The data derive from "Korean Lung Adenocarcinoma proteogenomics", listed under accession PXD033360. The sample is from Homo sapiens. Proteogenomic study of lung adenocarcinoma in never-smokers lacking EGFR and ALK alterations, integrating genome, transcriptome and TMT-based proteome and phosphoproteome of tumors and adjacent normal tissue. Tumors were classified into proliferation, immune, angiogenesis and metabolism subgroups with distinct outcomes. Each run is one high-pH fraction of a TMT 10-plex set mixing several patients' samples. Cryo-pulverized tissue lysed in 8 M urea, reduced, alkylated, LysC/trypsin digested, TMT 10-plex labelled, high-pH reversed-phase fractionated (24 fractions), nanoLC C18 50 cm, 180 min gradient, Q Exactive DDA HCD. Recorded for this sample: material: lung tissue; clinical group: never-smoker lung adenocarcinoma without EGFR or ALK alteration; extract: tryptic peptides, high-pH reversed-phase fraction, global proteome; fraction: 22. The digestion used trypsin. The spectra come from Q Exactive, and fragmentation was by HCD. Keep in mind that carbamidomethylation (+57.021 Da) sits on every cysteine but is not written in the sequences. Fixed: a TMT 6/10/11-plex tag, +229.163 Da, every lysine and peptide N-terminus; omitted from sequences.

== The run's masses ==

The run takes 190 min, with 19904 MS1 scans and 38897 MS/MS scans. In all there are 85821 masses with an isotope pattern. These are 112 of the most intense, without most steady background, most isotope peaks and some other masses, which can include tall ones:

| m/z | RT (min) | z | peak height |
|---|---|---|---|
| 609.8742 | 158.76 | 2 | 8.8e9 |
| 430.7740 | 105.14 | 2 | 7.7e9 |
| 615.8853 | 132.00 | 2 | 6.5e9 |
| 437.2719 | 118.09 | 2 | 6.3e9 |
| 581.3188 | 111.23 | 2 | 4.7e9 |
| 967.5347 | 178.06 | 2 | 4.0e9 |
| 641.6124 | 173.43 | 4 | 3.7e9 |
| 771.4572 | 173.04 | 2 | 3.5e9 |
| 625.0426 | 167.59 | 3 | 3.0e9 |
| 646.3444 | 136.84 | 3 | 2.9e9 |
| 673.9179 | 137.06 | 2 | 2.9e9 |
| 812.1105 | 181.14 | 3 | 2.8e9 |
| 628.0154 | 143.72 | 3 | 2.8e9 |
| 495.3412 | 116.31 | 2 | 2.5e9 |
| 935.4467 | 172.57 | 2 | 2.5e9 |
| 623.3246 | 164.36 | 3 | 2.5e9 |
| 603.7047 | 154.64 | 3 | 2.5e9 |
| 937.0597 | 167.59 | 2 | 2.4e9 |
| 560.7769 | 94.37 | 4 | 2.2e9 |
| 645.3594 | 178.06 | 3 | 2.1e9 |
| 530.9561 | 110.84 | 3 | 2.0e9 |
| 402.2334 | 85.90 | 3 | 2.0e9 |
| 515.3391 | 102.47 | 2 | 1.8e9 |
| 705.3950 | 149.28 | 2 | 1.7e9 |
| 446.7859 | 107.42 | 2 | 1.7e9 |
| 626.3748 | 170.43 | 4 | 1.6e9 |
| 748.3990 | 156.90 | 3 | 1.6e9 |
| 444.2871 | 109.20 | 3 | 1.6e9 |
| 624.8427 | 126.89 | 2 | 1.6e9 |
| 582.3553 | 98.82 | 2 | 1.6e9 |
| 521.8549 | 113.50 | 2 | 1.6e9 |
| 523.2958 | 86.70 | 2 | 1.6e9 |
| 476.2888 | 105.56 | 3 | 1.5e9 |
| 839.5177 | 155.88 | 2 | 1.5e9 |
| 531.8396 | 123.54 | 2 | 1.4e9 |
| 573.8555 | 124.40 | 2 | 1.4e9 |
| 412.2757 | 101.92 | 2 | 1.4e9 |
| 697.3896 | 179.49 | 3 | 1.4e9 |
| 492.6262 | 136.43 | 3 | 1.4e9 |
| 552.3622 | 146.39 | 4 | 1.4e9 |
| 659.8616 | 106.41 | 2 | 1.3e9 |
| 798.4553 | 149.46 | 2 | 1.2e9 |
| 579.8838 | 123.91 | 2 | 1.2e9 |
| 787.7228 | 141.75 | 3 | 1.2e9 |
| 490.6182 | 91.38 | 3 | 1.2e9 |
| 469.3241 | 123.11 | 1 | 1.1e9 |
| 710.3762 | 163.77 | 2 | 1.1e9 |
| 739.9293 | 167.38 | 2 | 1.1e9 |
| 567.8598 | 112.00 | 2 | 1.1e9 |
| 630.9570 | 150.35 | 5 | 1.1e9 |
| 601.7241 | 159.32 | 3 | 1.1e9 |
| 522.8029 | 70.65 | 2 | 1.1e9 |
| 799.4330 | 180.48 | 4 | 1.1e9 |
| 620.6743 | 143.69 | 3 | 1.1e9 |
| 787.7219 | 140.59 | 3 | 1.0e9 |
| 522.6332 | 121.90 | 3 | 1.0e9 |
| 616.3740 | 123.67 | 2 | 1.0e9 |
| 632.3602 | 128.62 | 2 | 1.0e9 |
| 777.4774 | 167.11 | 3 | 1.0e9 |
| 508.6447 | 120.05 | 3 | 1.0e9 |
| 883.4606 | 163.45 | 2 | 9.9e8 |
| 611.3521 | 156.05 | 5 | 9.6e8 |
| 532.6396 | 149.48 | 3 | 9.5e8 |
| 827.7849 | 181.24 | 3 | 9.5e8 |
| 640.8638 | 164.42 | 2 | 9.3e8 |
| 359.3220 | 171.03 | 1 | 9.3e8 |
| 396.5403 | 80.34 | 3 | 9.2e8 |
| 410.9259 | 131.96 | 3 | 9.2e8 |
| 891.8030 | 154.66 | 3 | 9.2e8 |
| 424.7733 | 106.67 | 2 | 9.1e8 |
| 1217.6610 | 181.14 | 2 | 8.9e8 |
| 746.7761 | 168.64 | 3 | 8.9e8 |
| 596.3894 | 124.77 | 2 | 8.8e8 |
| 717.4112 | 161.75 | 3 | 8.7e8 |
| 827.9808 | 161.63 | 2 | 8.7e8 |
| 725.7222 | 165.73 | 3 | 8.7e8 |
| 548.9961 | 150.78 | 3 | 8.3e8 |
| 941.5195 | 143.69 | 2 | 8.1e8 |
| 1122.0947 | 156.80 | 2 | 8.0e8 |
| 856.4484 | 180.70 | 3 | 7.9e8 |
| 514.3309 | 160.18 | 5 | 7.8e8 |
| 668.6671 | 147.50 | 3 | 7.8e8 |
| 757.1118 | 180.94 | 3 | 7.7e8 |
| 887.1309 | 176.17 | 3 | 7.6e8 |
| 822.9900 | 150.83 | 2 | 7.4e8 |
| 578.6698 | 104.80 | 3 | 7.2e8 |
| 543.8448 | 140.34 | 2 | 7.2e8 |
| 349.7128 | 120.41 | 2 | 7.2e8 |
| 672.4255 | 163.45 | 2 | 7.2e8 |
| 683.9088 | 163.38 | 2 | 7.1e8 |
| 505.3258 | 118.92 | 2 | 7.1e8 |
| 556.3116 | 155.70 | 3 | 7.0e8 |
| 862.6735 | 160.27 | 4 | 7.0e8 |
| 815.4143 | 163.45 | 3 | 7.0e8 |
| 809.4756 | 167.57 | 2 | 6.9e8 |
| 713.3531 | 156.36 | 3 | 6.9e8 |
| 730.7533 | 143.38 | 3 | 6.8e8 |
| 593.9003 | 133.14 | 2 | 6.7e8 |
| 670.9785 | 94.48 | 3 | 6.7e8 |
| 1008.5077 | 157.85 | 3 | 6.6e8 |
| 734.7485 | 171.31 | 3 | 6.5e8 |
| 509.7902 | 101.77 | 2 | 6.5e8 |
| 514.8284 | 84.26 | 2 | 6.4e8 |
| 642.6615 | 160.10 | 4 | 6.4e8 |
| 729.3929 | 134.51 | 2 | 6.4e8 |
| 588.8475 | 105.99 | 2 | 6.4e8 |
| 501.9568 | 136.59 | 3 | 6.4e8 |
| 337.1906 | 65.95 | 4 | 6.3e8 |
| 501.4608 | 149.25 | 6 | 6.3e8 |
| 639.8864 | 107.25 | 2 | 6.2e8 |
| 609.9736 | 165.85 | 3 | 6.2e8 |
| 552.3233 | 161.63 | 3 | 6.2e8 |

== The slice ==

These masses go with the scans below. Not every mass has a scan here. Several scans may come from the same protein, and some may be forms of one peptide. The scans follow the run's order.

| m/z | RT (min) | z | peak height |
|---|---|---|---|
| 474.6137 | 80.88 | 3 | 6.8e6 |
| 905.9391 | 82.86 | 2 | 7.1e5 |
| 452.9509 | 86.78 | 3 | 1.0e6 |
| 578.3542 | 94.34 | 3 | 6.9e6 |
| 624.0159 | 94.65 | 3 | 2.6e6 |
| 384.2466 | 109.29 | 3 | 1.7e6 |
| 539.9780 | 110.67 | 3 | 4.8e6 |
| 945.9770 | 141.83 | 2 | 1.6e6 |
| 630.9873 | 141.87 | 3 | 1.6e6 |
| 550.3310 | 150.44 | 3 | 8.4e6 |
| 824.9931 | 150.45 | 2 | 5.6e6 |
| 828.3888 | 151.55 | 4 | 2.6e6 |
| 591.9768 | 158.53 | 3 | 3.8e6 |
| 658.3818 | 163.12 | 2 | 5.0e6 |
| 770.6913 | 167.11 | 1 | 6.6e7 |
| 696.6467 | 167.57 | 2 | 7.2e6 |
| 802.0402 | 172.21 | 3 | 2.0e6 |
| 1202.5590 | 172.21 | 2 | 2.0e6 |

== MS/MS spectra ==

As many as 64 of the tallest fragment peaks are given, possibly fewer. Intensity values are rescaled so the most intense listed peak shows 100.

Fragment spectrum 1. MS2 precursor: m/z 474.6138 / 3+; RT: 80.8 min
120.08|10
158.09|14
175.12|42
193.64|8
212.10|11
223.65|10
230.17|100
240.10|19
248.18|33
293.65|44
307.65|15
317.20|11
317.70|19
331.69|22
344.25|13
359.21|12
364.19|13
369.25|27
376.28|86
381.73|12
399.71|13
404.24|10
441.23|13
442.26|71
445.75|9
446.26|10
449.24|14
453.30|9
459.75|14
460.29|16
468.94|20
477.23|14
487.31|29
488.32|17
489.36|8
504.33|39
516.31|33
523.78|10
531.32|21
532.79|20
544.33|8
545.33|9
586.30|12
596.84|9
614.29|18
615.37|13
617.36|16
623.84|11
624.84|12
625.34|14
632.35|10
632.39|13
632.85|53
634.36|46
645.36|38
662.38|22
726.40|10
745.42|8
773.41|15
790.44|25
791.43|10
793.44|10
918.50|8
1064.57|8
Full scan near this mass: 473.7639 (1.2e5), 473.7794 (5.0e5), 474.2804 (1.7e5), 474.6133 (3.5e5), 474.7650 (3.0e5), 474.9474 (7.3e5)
Fragment assignments: y1 (376.28); y2 (504.33); y3 (632.39); b1^2 (193.64); b3 (662.38); b3^2 (331.69); b4 (790.44); b5 (918.50); b5^2 (459.75); b6^2 (523.78); y2-NH3 (487.31); y3-NH3 (615.37); b2-NH3 (516.31); b3-NH3 (645.36); b4-NH3 (773.41); precursor-NH3^3 (468.94); imm F (120.08); whole tag (230.17)
Match: RFEQQQK
Confidence: 99%
From: Synergin gamma (SYNRG, Q9UMZ2)

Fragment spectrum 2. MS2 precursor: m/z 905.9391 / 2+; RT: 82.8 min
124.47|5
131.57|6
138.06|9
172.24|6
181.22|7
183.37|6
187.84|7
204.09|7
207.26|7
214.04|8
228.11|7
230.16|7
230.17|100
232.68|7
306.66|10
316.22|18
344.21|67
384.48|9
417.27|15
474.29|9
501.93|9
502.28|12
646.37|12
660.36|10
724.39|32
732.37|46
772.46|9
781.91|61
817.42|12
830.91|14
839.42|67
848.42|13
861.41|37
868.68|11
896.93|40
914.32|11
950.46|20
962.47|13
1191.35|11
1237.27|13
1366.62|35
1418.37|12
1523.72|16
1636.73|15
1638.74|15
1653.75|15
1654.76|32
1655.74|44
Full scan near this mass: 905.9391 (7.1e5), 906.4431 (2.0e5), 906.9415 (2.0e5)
Fragment assignments: y6 (950.46); y10 (1366.62); b1 (344.21); b3 (502.28); b5 (732.37); b6 (861.41); b7 (962.47); b8^2 (660.36); b9^2 (724.39); b10^2 (781.91); b11^2 (839.42); b11-NH3^2 (830.91); a1 (316.22); a2 (417.27); a3 (474.29); precursor-H2O^2 (896.93); whole tag (230.17)
Match: NTGTEETKQDDD
Confidence: 98%
From: Guanylate cyclase soluble subunit beta-1 (GUCY1B1, Q02153)

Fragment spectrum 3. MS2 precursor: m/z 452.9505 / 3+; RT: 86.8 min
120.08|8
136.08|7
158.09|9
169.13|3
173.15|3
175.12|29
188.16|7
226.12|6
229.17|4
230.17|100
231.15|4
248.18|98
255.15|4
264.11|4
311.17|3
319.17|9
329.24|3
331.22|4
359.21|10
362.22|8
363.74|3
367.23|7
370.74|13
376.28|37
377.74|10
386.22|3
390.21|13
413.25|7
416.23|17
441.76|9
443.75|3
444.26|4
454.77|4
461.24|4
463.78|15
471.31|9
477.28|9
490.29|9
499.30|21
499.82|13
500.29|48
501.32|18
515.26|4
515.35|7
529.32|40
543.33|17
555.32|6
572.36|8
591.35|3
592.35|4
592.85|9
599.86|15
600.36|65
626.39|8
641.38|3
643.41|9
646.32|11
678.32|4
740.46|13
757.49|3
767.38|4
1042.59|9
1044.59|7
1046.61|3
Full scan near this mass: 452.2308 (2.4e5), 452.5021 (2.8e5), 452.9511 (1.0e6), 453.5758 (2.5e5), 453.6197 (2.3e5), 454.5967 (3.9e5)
Fragment assignments: y1 (376.28); y4 (757.49); y6^2 (471.31); y7^2 (499.82); b1 (359.21); b2 (416.23); b3 (529.32); b4 (600.36); y2-NH3 (515.35); y3-NH3 (643.41); y4-NH3 (740.46); y4-NH3^2 (370.74); a1 (331.22); a3 (501.32); a4 (572.36); whole tag (230.17)
Match: EGLAPQRK
Confidence: 95%
From: Bromodomain adjacent to zinc finger domain protein 2A (BAZ2A, Q9UIF9)

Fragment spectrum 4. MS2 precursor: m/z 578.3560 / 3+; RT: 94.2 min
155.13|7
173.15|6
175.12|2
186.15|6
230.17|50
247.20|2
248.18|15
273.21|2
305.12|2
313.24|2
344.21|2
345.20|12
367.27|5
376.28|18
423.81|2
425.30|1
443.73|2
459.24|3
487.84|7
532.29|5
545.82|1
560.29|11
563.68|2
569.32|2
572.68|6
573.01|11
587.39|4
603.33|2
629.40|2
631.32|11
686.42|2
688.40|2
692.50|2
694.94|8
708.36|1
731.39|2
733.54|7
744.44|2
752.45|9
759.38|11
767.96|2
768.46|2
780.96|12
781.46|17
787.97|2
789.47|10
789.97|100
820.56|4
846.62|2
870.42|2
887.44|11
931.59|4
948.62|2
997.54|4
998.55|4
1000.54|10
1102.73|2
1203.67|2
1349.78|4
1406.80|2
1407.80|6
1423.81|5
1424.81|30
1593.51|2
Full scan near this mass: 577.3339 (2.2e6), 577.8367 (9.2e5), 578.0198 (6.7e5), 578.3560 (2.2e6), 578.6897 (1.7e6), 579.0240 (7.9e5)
Fragment assignments: y1 (376.28); y2 (733.54); y2^2 (367.27); y3 (846.62); y3^2 (423.81); y4^2 (487.84); y5 (1102.73); y6^2 (587.39); y8^2 (694.94); b1 (345.20); b2 (459.24); b3 (560.29); b4 (631.32); b5 (759.38); b6 (887.44); y7-NH3^2 (629.40); y8-NH3^2 (686.42); b6-NH3 (870.42); a3 (532.29); a4 (603.33); a5 (731.39); precursor-NH3^3 (572.68); whole tag (230.17); precursor-NH3^3 iso1 (573.01)
Match: DNTAQQIKK
Confidence: 99%
From: Serpin B3 (SERPINB3, P29508)

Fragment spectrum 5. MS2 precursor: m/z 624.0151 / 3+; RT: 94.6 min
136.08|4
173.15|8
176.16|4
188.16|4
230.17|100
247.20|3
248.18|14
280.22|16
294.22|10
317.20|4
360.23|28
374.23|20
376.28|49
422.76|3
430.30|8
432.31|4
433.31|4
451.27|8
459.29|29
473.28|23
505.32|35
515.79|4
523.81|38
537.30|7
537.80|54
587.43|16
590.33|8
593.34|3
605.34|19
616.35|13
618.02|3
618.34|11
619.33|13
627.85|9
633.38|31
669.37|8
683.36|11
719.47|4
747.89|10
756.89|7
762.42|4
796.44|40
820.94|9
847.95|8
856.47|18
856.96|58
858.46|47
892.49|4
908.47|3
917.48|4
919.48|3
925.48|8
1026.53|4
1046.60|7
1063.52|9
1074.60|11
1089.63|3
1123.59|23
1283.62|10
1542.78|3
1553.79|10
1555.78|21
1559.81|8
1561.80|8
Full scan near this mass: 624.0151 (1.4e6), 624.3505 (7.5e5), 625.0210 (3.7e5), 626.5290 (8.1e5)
Fragment assignments: y1 (376.28); y2 (505.32); y3 (633.38); y4 (796.44); y5 (925.48); y6 (1026.53); y7 (1123.59); y8 (1283.62); b1 (587.43); b1^2 (294.22); b2^2 (374.23); b3^2 (422.76); b4^2 (473.28); b5 (1074.60); b5^2 (537.80); b6^2 (619.33); b7^2 (683.36); b8^2 (747.89); y3-NH3 (616.35); a2 (719.47); a5 (1046.60); precursor-H2O^3 (618.02); precursor-NH3^3 (618.34); imm Y (136.08); whole tag (230.17)
Match: KCPTEYQEK
Confidence: 99%
From: G-protein coupled receptor-associated protein LMBRD2 (LMBRD2, Q68DH5)

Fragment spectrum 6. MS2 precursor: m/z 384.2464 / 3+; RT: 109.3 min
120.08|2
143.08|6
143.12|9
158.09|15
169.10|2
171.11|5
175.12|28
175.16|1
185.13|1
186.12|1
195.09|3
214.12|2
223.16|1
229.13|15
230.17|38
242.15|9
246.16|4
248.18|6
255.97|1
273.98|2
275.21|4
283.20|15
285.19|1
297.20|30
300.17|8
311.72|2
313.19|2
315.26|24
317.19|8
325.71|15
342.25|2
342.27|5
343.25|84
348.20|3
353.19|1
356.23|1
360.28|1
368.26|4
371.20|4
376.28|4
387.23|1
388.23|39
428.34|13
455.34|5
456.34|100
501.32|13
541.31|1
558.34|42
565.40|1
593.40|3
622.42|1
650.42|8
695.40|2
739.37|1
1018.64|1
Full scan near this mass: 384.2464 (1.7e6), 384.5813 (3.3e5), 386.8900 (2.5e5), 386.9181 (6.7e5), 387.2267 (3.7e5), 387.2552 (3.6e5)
Fragment assignments: y1 (175.12); y2 (246.16); y3 (317.19); y4 (388.23); y5 (501.32); y6 (558.34); y7 (695.40); y7^2 (348.20); b1 (343.25); b2 (456.34); b3 (593.40); b3^2 (297.20); b4 (650.42); b4^2 (325.71); y1-NH3 (158.09); y2-NH3 (229.13); y3-NH3 (300.17); y4-NH3 (371.20); y6-NH3 (541.31); a1 (315.26); a2 (428.34); a3 (565.40); a4 (622.42); internal AA (143.08); internal GI-CO (143.12); internal GI (171.11); internal IA (185.13); internal HG (195.09); internal AAA (214.12); internal GIA (242.15); internal GIAA (313.19); whole tag (230.17)
Match: LLHGIAAAR
Confidence: 99%
From: Probable RNA/DNA demethylase ALKBH6 (ALKBH6, Q3KRA9)

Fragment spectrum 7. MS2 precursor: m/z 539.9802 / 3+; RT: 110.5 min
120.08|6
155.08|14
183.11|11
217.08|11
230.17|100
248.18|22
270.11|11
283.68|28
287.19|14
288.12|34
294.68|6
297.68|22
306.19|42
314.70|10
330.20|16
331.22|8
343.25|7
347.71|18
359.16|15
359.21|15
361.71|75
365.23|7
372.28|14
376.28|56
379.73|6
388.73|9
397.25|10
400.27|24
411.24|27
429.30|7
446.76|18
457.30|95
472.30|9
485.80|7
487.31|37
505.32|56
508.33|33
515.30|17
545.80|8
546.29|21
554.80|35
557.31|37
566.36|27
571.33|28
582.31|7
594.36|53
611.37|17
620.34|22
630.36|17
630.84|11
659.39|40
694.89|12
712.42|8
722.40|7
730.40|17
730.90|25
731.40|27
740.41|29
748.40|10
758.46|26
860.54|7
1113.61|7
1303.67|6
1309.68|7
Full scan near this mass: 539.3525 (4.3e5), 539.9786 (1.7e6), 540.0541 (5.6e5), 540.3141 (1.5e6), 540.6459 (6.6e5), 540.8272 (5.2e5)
Fragment assignments: y1 (376.28); y2 (505.32); y3 (620.34); y4 (748.40); y8^2 (630.36); b1 (359.21); b2 (472.30); b3^2 (314.70); b7 (1113.61); b7^2 (557.31); y2-H2O (487.31); y4-H2O (730.40); b3-NH3 (611.37); b4-NH3 (740.41); a1 (331.22); whole tag (230.17)
Match: ELRELQDEK
Confidence: 99%
From: RUN and FYVE domain-containing protein 1 (RUFY1, Q96T51)

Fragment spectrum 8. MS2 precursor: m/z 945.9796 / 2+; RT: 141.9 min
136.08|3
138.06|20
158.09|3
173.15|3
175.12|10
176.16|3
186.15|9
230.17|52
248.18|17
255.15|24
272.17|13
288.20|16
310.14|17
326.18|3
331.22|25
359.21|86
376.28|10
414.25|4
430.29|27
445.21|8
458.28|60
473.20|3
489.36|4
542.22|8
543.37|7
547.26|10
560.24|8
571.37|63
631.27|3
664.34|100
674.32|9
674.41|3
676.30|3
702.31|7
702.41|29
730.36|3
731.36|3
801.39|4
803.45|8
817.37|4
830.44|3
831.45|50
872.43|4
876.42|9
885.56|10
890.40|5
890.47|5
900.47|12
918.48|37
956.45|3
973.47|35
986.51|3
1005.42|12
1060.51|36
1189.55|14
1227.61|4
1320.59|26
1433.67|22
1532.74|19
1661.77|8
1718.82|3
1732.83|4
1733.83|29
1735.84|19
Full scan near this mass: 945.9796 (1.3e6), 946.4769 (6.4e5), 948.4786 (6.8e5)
Fragment assignments: y1 (175.12); y2 (272.17); y4 (414.25); y6 (664.34); y8 (876.42); y9 (973.47); y10 (1060.51); y11 (1189.55); y12 (1320.59); y13 (1433.67); y14 (1532.74); b1 (359.21); b2 (458.28); b3 (571.37); b4 (702.41); b5 (831.45); b6 (918.48); b9 (1227.61); y1-NH3 (158.09); y2-NH3 (255.15); y3-NH3 (326.18); y9-NH3 (956.45); b6-H2O (900.47); a1 (331.22); a2 (430.29); a3 (543.37); a4 (674.41); a5 (803.45); internal PPD (310.14); internal PPDY (473.20); internal PPDYS (560.24); internal PPDYSA (631.27); imm Y (136.08); whole tag (230.17)
Match: EVLMESPPDYSAAPR
Confidence: 99%
From: Surfactant protein C (SFTPC, P11686)

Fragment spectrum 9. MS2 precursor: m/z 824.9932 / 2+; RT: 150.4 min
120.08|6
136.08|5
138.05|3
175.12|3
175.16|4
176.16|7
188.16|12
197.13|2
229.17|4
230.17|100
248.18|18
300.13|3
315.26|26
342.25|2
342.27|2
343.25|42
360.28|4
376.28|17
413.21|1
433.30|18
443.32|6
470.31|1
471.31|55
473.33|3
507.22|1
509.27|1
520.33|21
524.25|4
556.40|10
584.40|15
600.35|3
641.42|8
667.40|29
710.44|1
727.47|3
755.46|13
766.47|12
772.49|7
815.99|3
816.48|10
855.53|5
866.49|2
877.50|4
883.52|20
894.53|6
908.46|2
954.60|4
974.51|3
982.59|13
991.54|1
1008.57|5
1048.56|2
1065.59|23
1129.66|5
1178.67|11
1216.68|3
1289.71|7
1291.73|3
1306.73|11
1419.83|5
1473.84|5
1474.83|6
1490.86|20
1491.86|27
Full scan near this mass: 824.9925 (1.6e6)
Fragment assignments: y1 (376.28); y2 (433.30); y3 (520.33); y4 (667.40); y5 (766.47); y6 (894.53); y7 (1008.57); y8 (1065.59); y9 (1178.67); y10 (1306.73); b1 (343.25); b2 (471.31); b3 (584.40); b4 (641.42); b5 (755.46); b6 (883.52); b7 (982.59); b8 (1129.66); b9 (1216.68); y6-NH3 (877.50); y7-NH3 (991.54); y8-NH3 (1048.56); y10-NH3 (1289.71); b6-NH3 (866.49); a1 (315.26); a2 (443.32); a3 (556.40); a5 (727.47); a6 (855.53); a7 (954.60); precursor-H2O^2 (815.99); precursor-NH3^2 (816.48); internal GNQ (300.13); internal QIGN (413.21); imm F (120.08); whole tag (230.17)
Match: IQIGNQVFSGK
Confidence: 99%
From: Fer-1-like protein 6 (FER1L6, Q2WGJ9)

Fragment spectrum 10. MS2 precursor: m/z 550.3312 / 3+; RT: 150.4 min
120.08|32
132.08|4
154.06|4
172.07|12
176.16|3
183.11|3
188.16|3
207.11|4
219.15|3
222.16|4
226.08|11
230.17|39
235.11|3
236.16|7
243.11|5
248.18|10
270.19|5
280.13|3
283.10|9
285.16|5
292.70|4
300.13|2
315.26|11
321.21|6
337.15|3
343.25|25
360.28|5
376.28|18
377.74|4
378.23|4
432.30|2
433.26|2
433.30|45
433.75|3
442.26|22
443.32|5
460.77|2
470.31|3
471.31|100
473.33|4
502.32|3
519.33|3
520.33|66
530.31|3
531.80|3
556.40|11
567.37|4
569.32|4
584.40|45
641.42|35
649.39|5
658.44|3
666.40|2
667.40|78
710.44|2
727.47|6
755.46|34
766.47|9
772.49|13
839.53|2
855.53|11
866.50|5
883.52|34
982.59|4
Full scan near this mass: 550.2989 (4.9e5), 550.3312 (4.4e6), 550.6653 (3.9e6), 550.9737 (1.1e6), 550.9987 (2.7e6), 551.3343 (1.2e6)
The same neutral mass as scan 9, in a different charge state and at about the same time. Shared peaks include scan 9's b5, b6, b7, y1, y2, y3, y4 and y5.
Fragment assignments: y1 (376.28); y2 (433.30); y3 (520.33); y4 (667.40); y5 (766.47); b1 (343.25); b2 (471.31); b3 (584.40); b4 (641.42); b5 (755.46); b6 (883.52); b7 (982.59); y3-H2O (502.32); y4-H2O (649.39); b3-NH3 (567.37); b6-NH3 (866.50); a1 (315.26); a2 (443.32); a3 (556.40); a5 (727.47); a6 (855.53); internal GN (172.07); internal FS-CO (207.11); internal FS (235.11); internal NQ (243.11); internal IGN (285.16); internal GNQ (300.13); imm F (120.08); whole tag (230.17)
Match: IQIGNQVFSGK
Confidence: 99%
From: Fer-1-like protein 6 (FER1L6, Q2WGJ9)

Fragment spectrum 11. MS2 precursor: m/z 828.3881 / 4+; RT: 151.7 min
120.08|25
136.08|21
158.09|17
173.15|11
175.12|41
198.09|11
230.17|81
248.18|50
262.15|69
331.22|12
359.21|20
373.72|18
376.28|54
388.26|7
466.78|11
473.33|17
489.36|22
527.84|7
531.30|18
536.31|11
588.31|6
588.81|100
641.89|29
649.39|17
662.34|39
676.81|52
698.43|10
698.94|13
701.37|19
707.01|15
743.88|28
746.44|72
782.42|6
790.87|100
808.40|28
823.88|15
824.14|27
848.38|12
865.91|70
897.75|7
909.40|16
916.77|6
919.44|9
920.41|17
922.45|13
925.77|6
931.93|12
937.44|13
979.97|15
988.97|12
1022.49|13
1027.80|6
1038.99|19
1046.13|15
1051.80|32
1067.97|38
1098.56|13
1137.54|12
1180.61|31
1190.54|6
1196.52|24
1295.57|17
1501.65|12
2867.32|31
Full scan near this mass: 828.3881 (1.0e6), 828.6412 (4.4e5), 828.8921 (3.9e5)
Fragment assignments: y1 (175.12); y2 (262.15); y8 (920.41); y10 (1196.52); y11^2 (676.81); y13^2 (790.87); y14^2 (848.38); y17^2 (1067.97); b1 (359.21); b4^2 (466.78); b5^2 (531.30); b6^2 (588.81); b7^2 (662.34); b8^2 (743.88); b9^2 (808.40); b10^2 (865.91); b11^2 (922.45); b12^2 (979.97); b18^3 (897.75); y1-NH3 (158.09); a1 (331.22); precursor-H2O^4 (823.88); precursor-NH3^4 (824.14); imm F (120.08); imm Y (136.08); whole tag (230.17)
Match: ESKEEDFYEDLDRFEENGTQESR
Confidence: 99%
From: Guanylate cyclase soluble subunit beta-1 (GUCY1B1, Q02153)

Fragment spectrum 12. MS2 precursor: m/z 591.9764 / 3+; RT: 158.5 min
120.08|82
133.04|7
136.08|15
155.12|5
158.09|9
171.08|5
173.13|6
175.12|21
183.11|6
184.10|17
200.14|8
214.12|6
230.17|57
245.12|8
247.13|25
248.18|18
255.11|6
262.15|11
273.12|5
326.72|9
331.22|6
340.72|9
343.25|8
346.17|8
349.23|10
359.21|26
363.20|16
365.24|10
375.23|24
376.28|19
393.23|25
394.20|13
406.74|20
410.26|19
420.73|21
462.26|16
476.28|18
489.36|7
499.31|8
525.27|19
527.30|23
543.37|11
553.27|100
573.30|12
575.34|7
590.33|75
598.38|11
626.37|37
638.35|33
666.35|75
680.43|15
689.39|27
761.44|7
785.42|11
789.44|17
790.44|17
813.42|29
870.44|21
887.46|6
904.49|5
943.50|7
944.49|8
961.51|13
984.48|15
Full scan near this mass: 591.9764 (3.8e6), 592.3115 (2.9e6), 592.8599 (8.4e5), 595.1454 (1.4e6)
Fragment assignments: y1 (175.12); y2 (262.15); y3 (363.20); y4 (476.28); y5 (590.33); y6 (689.39); y7 (790.44); y8 (904.49); y9 (961.51); b1 (393.23); b2 (553.27); b3 (666.35); b4 (813.42); b5 (870.44); b6 (984.48); y1-NH3 (158.09); y2-NH3 (245.12); y3-NH3 (346.17); y5-NH3 (573.30); y8-NH3 (887.46); y9-H2O (943.50); y9-NH3 (944.49); a1 (365.24); a2 (525.27); a3 (638.35); a4 (785.42); internal VN (214.12); internal GNT-H2O (255.11); internal GNT (273.12); imm F (120.08); imm C(cam) (133.04); imm Y (136.08); whole tag (230.17)
Match: YCLFGNTVNLTSR
Confidence: 99%
From: Guanylate cyclase soluble subunit beta-1 (GUCY1B1, Q02153)

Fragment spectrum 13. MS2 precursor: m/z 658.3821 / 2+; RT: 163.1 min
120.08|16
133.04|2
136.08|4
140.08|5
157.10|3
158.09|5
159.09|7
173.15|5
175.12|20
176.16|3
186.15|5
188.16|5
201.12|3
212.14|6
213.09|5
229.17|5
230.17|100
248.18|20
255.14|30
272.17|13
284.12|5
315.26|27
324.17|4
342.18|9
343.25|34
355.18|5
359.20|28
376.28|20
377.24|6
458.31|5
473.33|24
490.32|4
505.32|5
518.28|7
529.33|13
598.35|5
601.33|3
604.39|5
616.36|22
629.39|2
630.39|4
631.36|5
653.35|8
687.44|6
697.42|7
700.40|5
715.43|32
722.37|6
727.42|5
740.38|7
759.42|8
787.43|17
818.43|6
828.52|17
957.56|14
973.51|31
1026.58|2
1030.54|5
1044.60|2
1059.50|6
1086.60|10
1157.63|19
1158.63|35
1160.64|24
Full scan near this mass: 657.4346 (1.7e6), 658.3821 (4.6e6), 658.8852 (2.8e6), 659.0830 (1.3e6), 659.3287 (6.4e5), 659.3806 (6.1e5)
Fragment assignments: y1 (175.12); y2 (272.17); y3 (359.20); y5 (601.33); y6 (700.40); y7 (787.43); y8 (973.51); b1 (343.25); b2 (529.33); b3 (616.36); b4 (715.43); b5 (828.52); b6 (957.56); y1-NH3 (158.09); y2-NH3 (255.14); y3-NH3 (342.18); b3-H2O (598.35); b4-H2O (697.42); b7-H2O (1026.58); a1 (315.26); a4 (687.44); imm W (159.09); whole tag (230.17)
Match: IWSVLESPR
Confidence: 99%
From: MAM domain-containing protein 2 (MAMDC2, Q7Z304)

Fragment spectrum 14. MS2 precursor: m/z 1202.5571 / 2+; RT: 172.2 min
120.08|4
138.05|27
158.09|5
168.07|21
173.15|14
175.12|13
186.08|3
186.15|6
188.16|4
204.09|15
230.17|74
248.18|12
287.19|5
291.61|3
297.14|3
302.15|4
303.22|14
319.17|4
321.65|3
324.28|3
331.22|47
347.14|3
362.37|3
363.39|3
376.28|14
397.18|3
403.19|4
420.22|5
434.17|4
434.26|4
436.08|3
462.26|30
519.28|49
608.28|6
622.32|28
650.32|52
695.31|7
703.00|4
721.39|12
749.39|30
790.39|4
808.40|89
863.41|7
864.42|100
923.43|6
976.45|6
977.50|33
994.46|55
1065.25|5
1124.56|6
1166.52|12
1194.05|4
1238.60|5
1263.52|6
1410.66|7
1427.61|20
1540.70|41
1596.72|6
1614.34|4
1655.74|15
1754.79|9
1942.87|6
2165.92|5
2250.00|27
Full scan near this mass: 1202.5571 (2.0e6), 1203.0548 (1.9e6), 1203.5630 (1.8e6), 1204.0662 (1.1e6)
Fragment assignments: y1 (175.12); y3 (319.17); y4 (420.22); y6 (608.28); y7 (695.31); y8 (808.40); y9 (923.43); y10 (994.46); y12 (1166.52); y14 (1427.61); y15 (1540.70); y16 (1655.74); y17 (1754.79); y19 (1942.87); b1 (331.22); b2 (462.26); b3 (519.28); b4 (650.32); b5 (749.39); b6 (864.42); b7 (977.50); b8 (1124.56); b9 (1238.60); b11 (1410.66); b13 (1596.72); y1-NH3 (158.09); y3-NH3 (302.15); y4-NH3 (403.19); y8-H2O (790.39); y10-H2O (976.45); y13-NH3 (1263.52); a1 (303.22); a2 (434.26); a4 (622.32); a5 (721.39); precursor-NH3^2 (1194.05); internal GMTG (347.14); internal FNGD (434.17); imm F (120.08); whole tag (230.17)
Match: TMGMVDIFNGDADLSGMTGSR
Confidence: 99%
From: Serpin B3 (SERPINB3, P29508)

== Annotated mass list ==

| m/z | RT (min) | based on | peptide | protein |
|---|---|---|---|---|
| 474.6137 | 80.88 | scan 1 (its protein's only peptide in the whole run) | RFEQQQK | SYNRG (rests on one peptide) |
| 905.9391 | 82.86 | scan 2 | NTGTEETKQDDD | GUCY1B1 |
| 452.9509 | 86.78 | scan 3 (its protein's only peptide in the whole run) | EGLAPQRK | BAZ2A (rests on one peptide) |
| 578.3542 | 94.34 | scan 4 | DNTAQQIKK | SERPINB3 |
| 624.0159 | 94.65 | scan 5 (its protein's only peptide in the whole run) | KCPTEYQEK | LMBRD2 (rests on one peptide) |
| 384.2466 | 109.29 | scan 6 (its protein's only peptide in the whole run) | LLHGIAAAR | ALKBH6 (rests on one peptide) |
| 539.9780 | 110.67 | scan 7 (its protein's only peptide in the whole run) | ELRELQDEK | RUFY1 (rests on one peptide) |
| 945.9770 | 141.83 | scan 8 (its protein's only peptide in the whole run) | EVLMESPPDYSAAPR | SFTPC (rests on one peptide) |
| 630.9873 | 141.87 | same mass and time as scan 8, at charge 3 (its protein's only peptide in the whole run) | EVLMESPPDYSAAPR | SFTPC (rests on one peptide) |
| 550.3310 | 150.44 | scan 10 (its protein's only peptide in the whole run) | IQIGNQVFSGK | FER1L6 (rests on one peptide) |
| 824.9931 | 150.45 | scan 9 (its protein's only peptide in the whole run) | IQIGNQVFSGK | FER1L6 (rests on one peptide) |
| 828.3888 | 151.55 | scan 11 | ESKEEDFYEDLDRFEENGTQESR | GUCY1B1 |
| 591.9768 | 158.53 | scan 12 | YCLFGNTVNLTSR | GUCY1B1 |
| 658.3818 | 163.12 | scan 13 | IWSVLESPR | MAMDC2 |
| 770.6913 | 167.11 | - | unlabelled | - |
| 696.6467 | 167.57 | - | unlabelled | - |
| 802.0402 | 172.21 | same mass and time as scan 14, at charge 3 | TMGMVDIFNGDADLSGMTGSR | SERPINB3 |
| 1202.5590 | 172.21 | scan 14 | TMGMVDIFNGDADLSGMTGSR | SERPINB3 |

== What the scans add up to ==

- Scans 2, 11 and 12: 3 peptides of Guanylate cyclase soluble subunit beta-1 (GUCY1B1, Q02153). These scans cover residues 185-207, 540-552 and 608-619 of its 619 residues.
- Scans 4 and 14: 2 peptides of Serpin B3 (SERPINB3, P29508). These scans cover residues 47-55 and 301-321 of its 390 residues.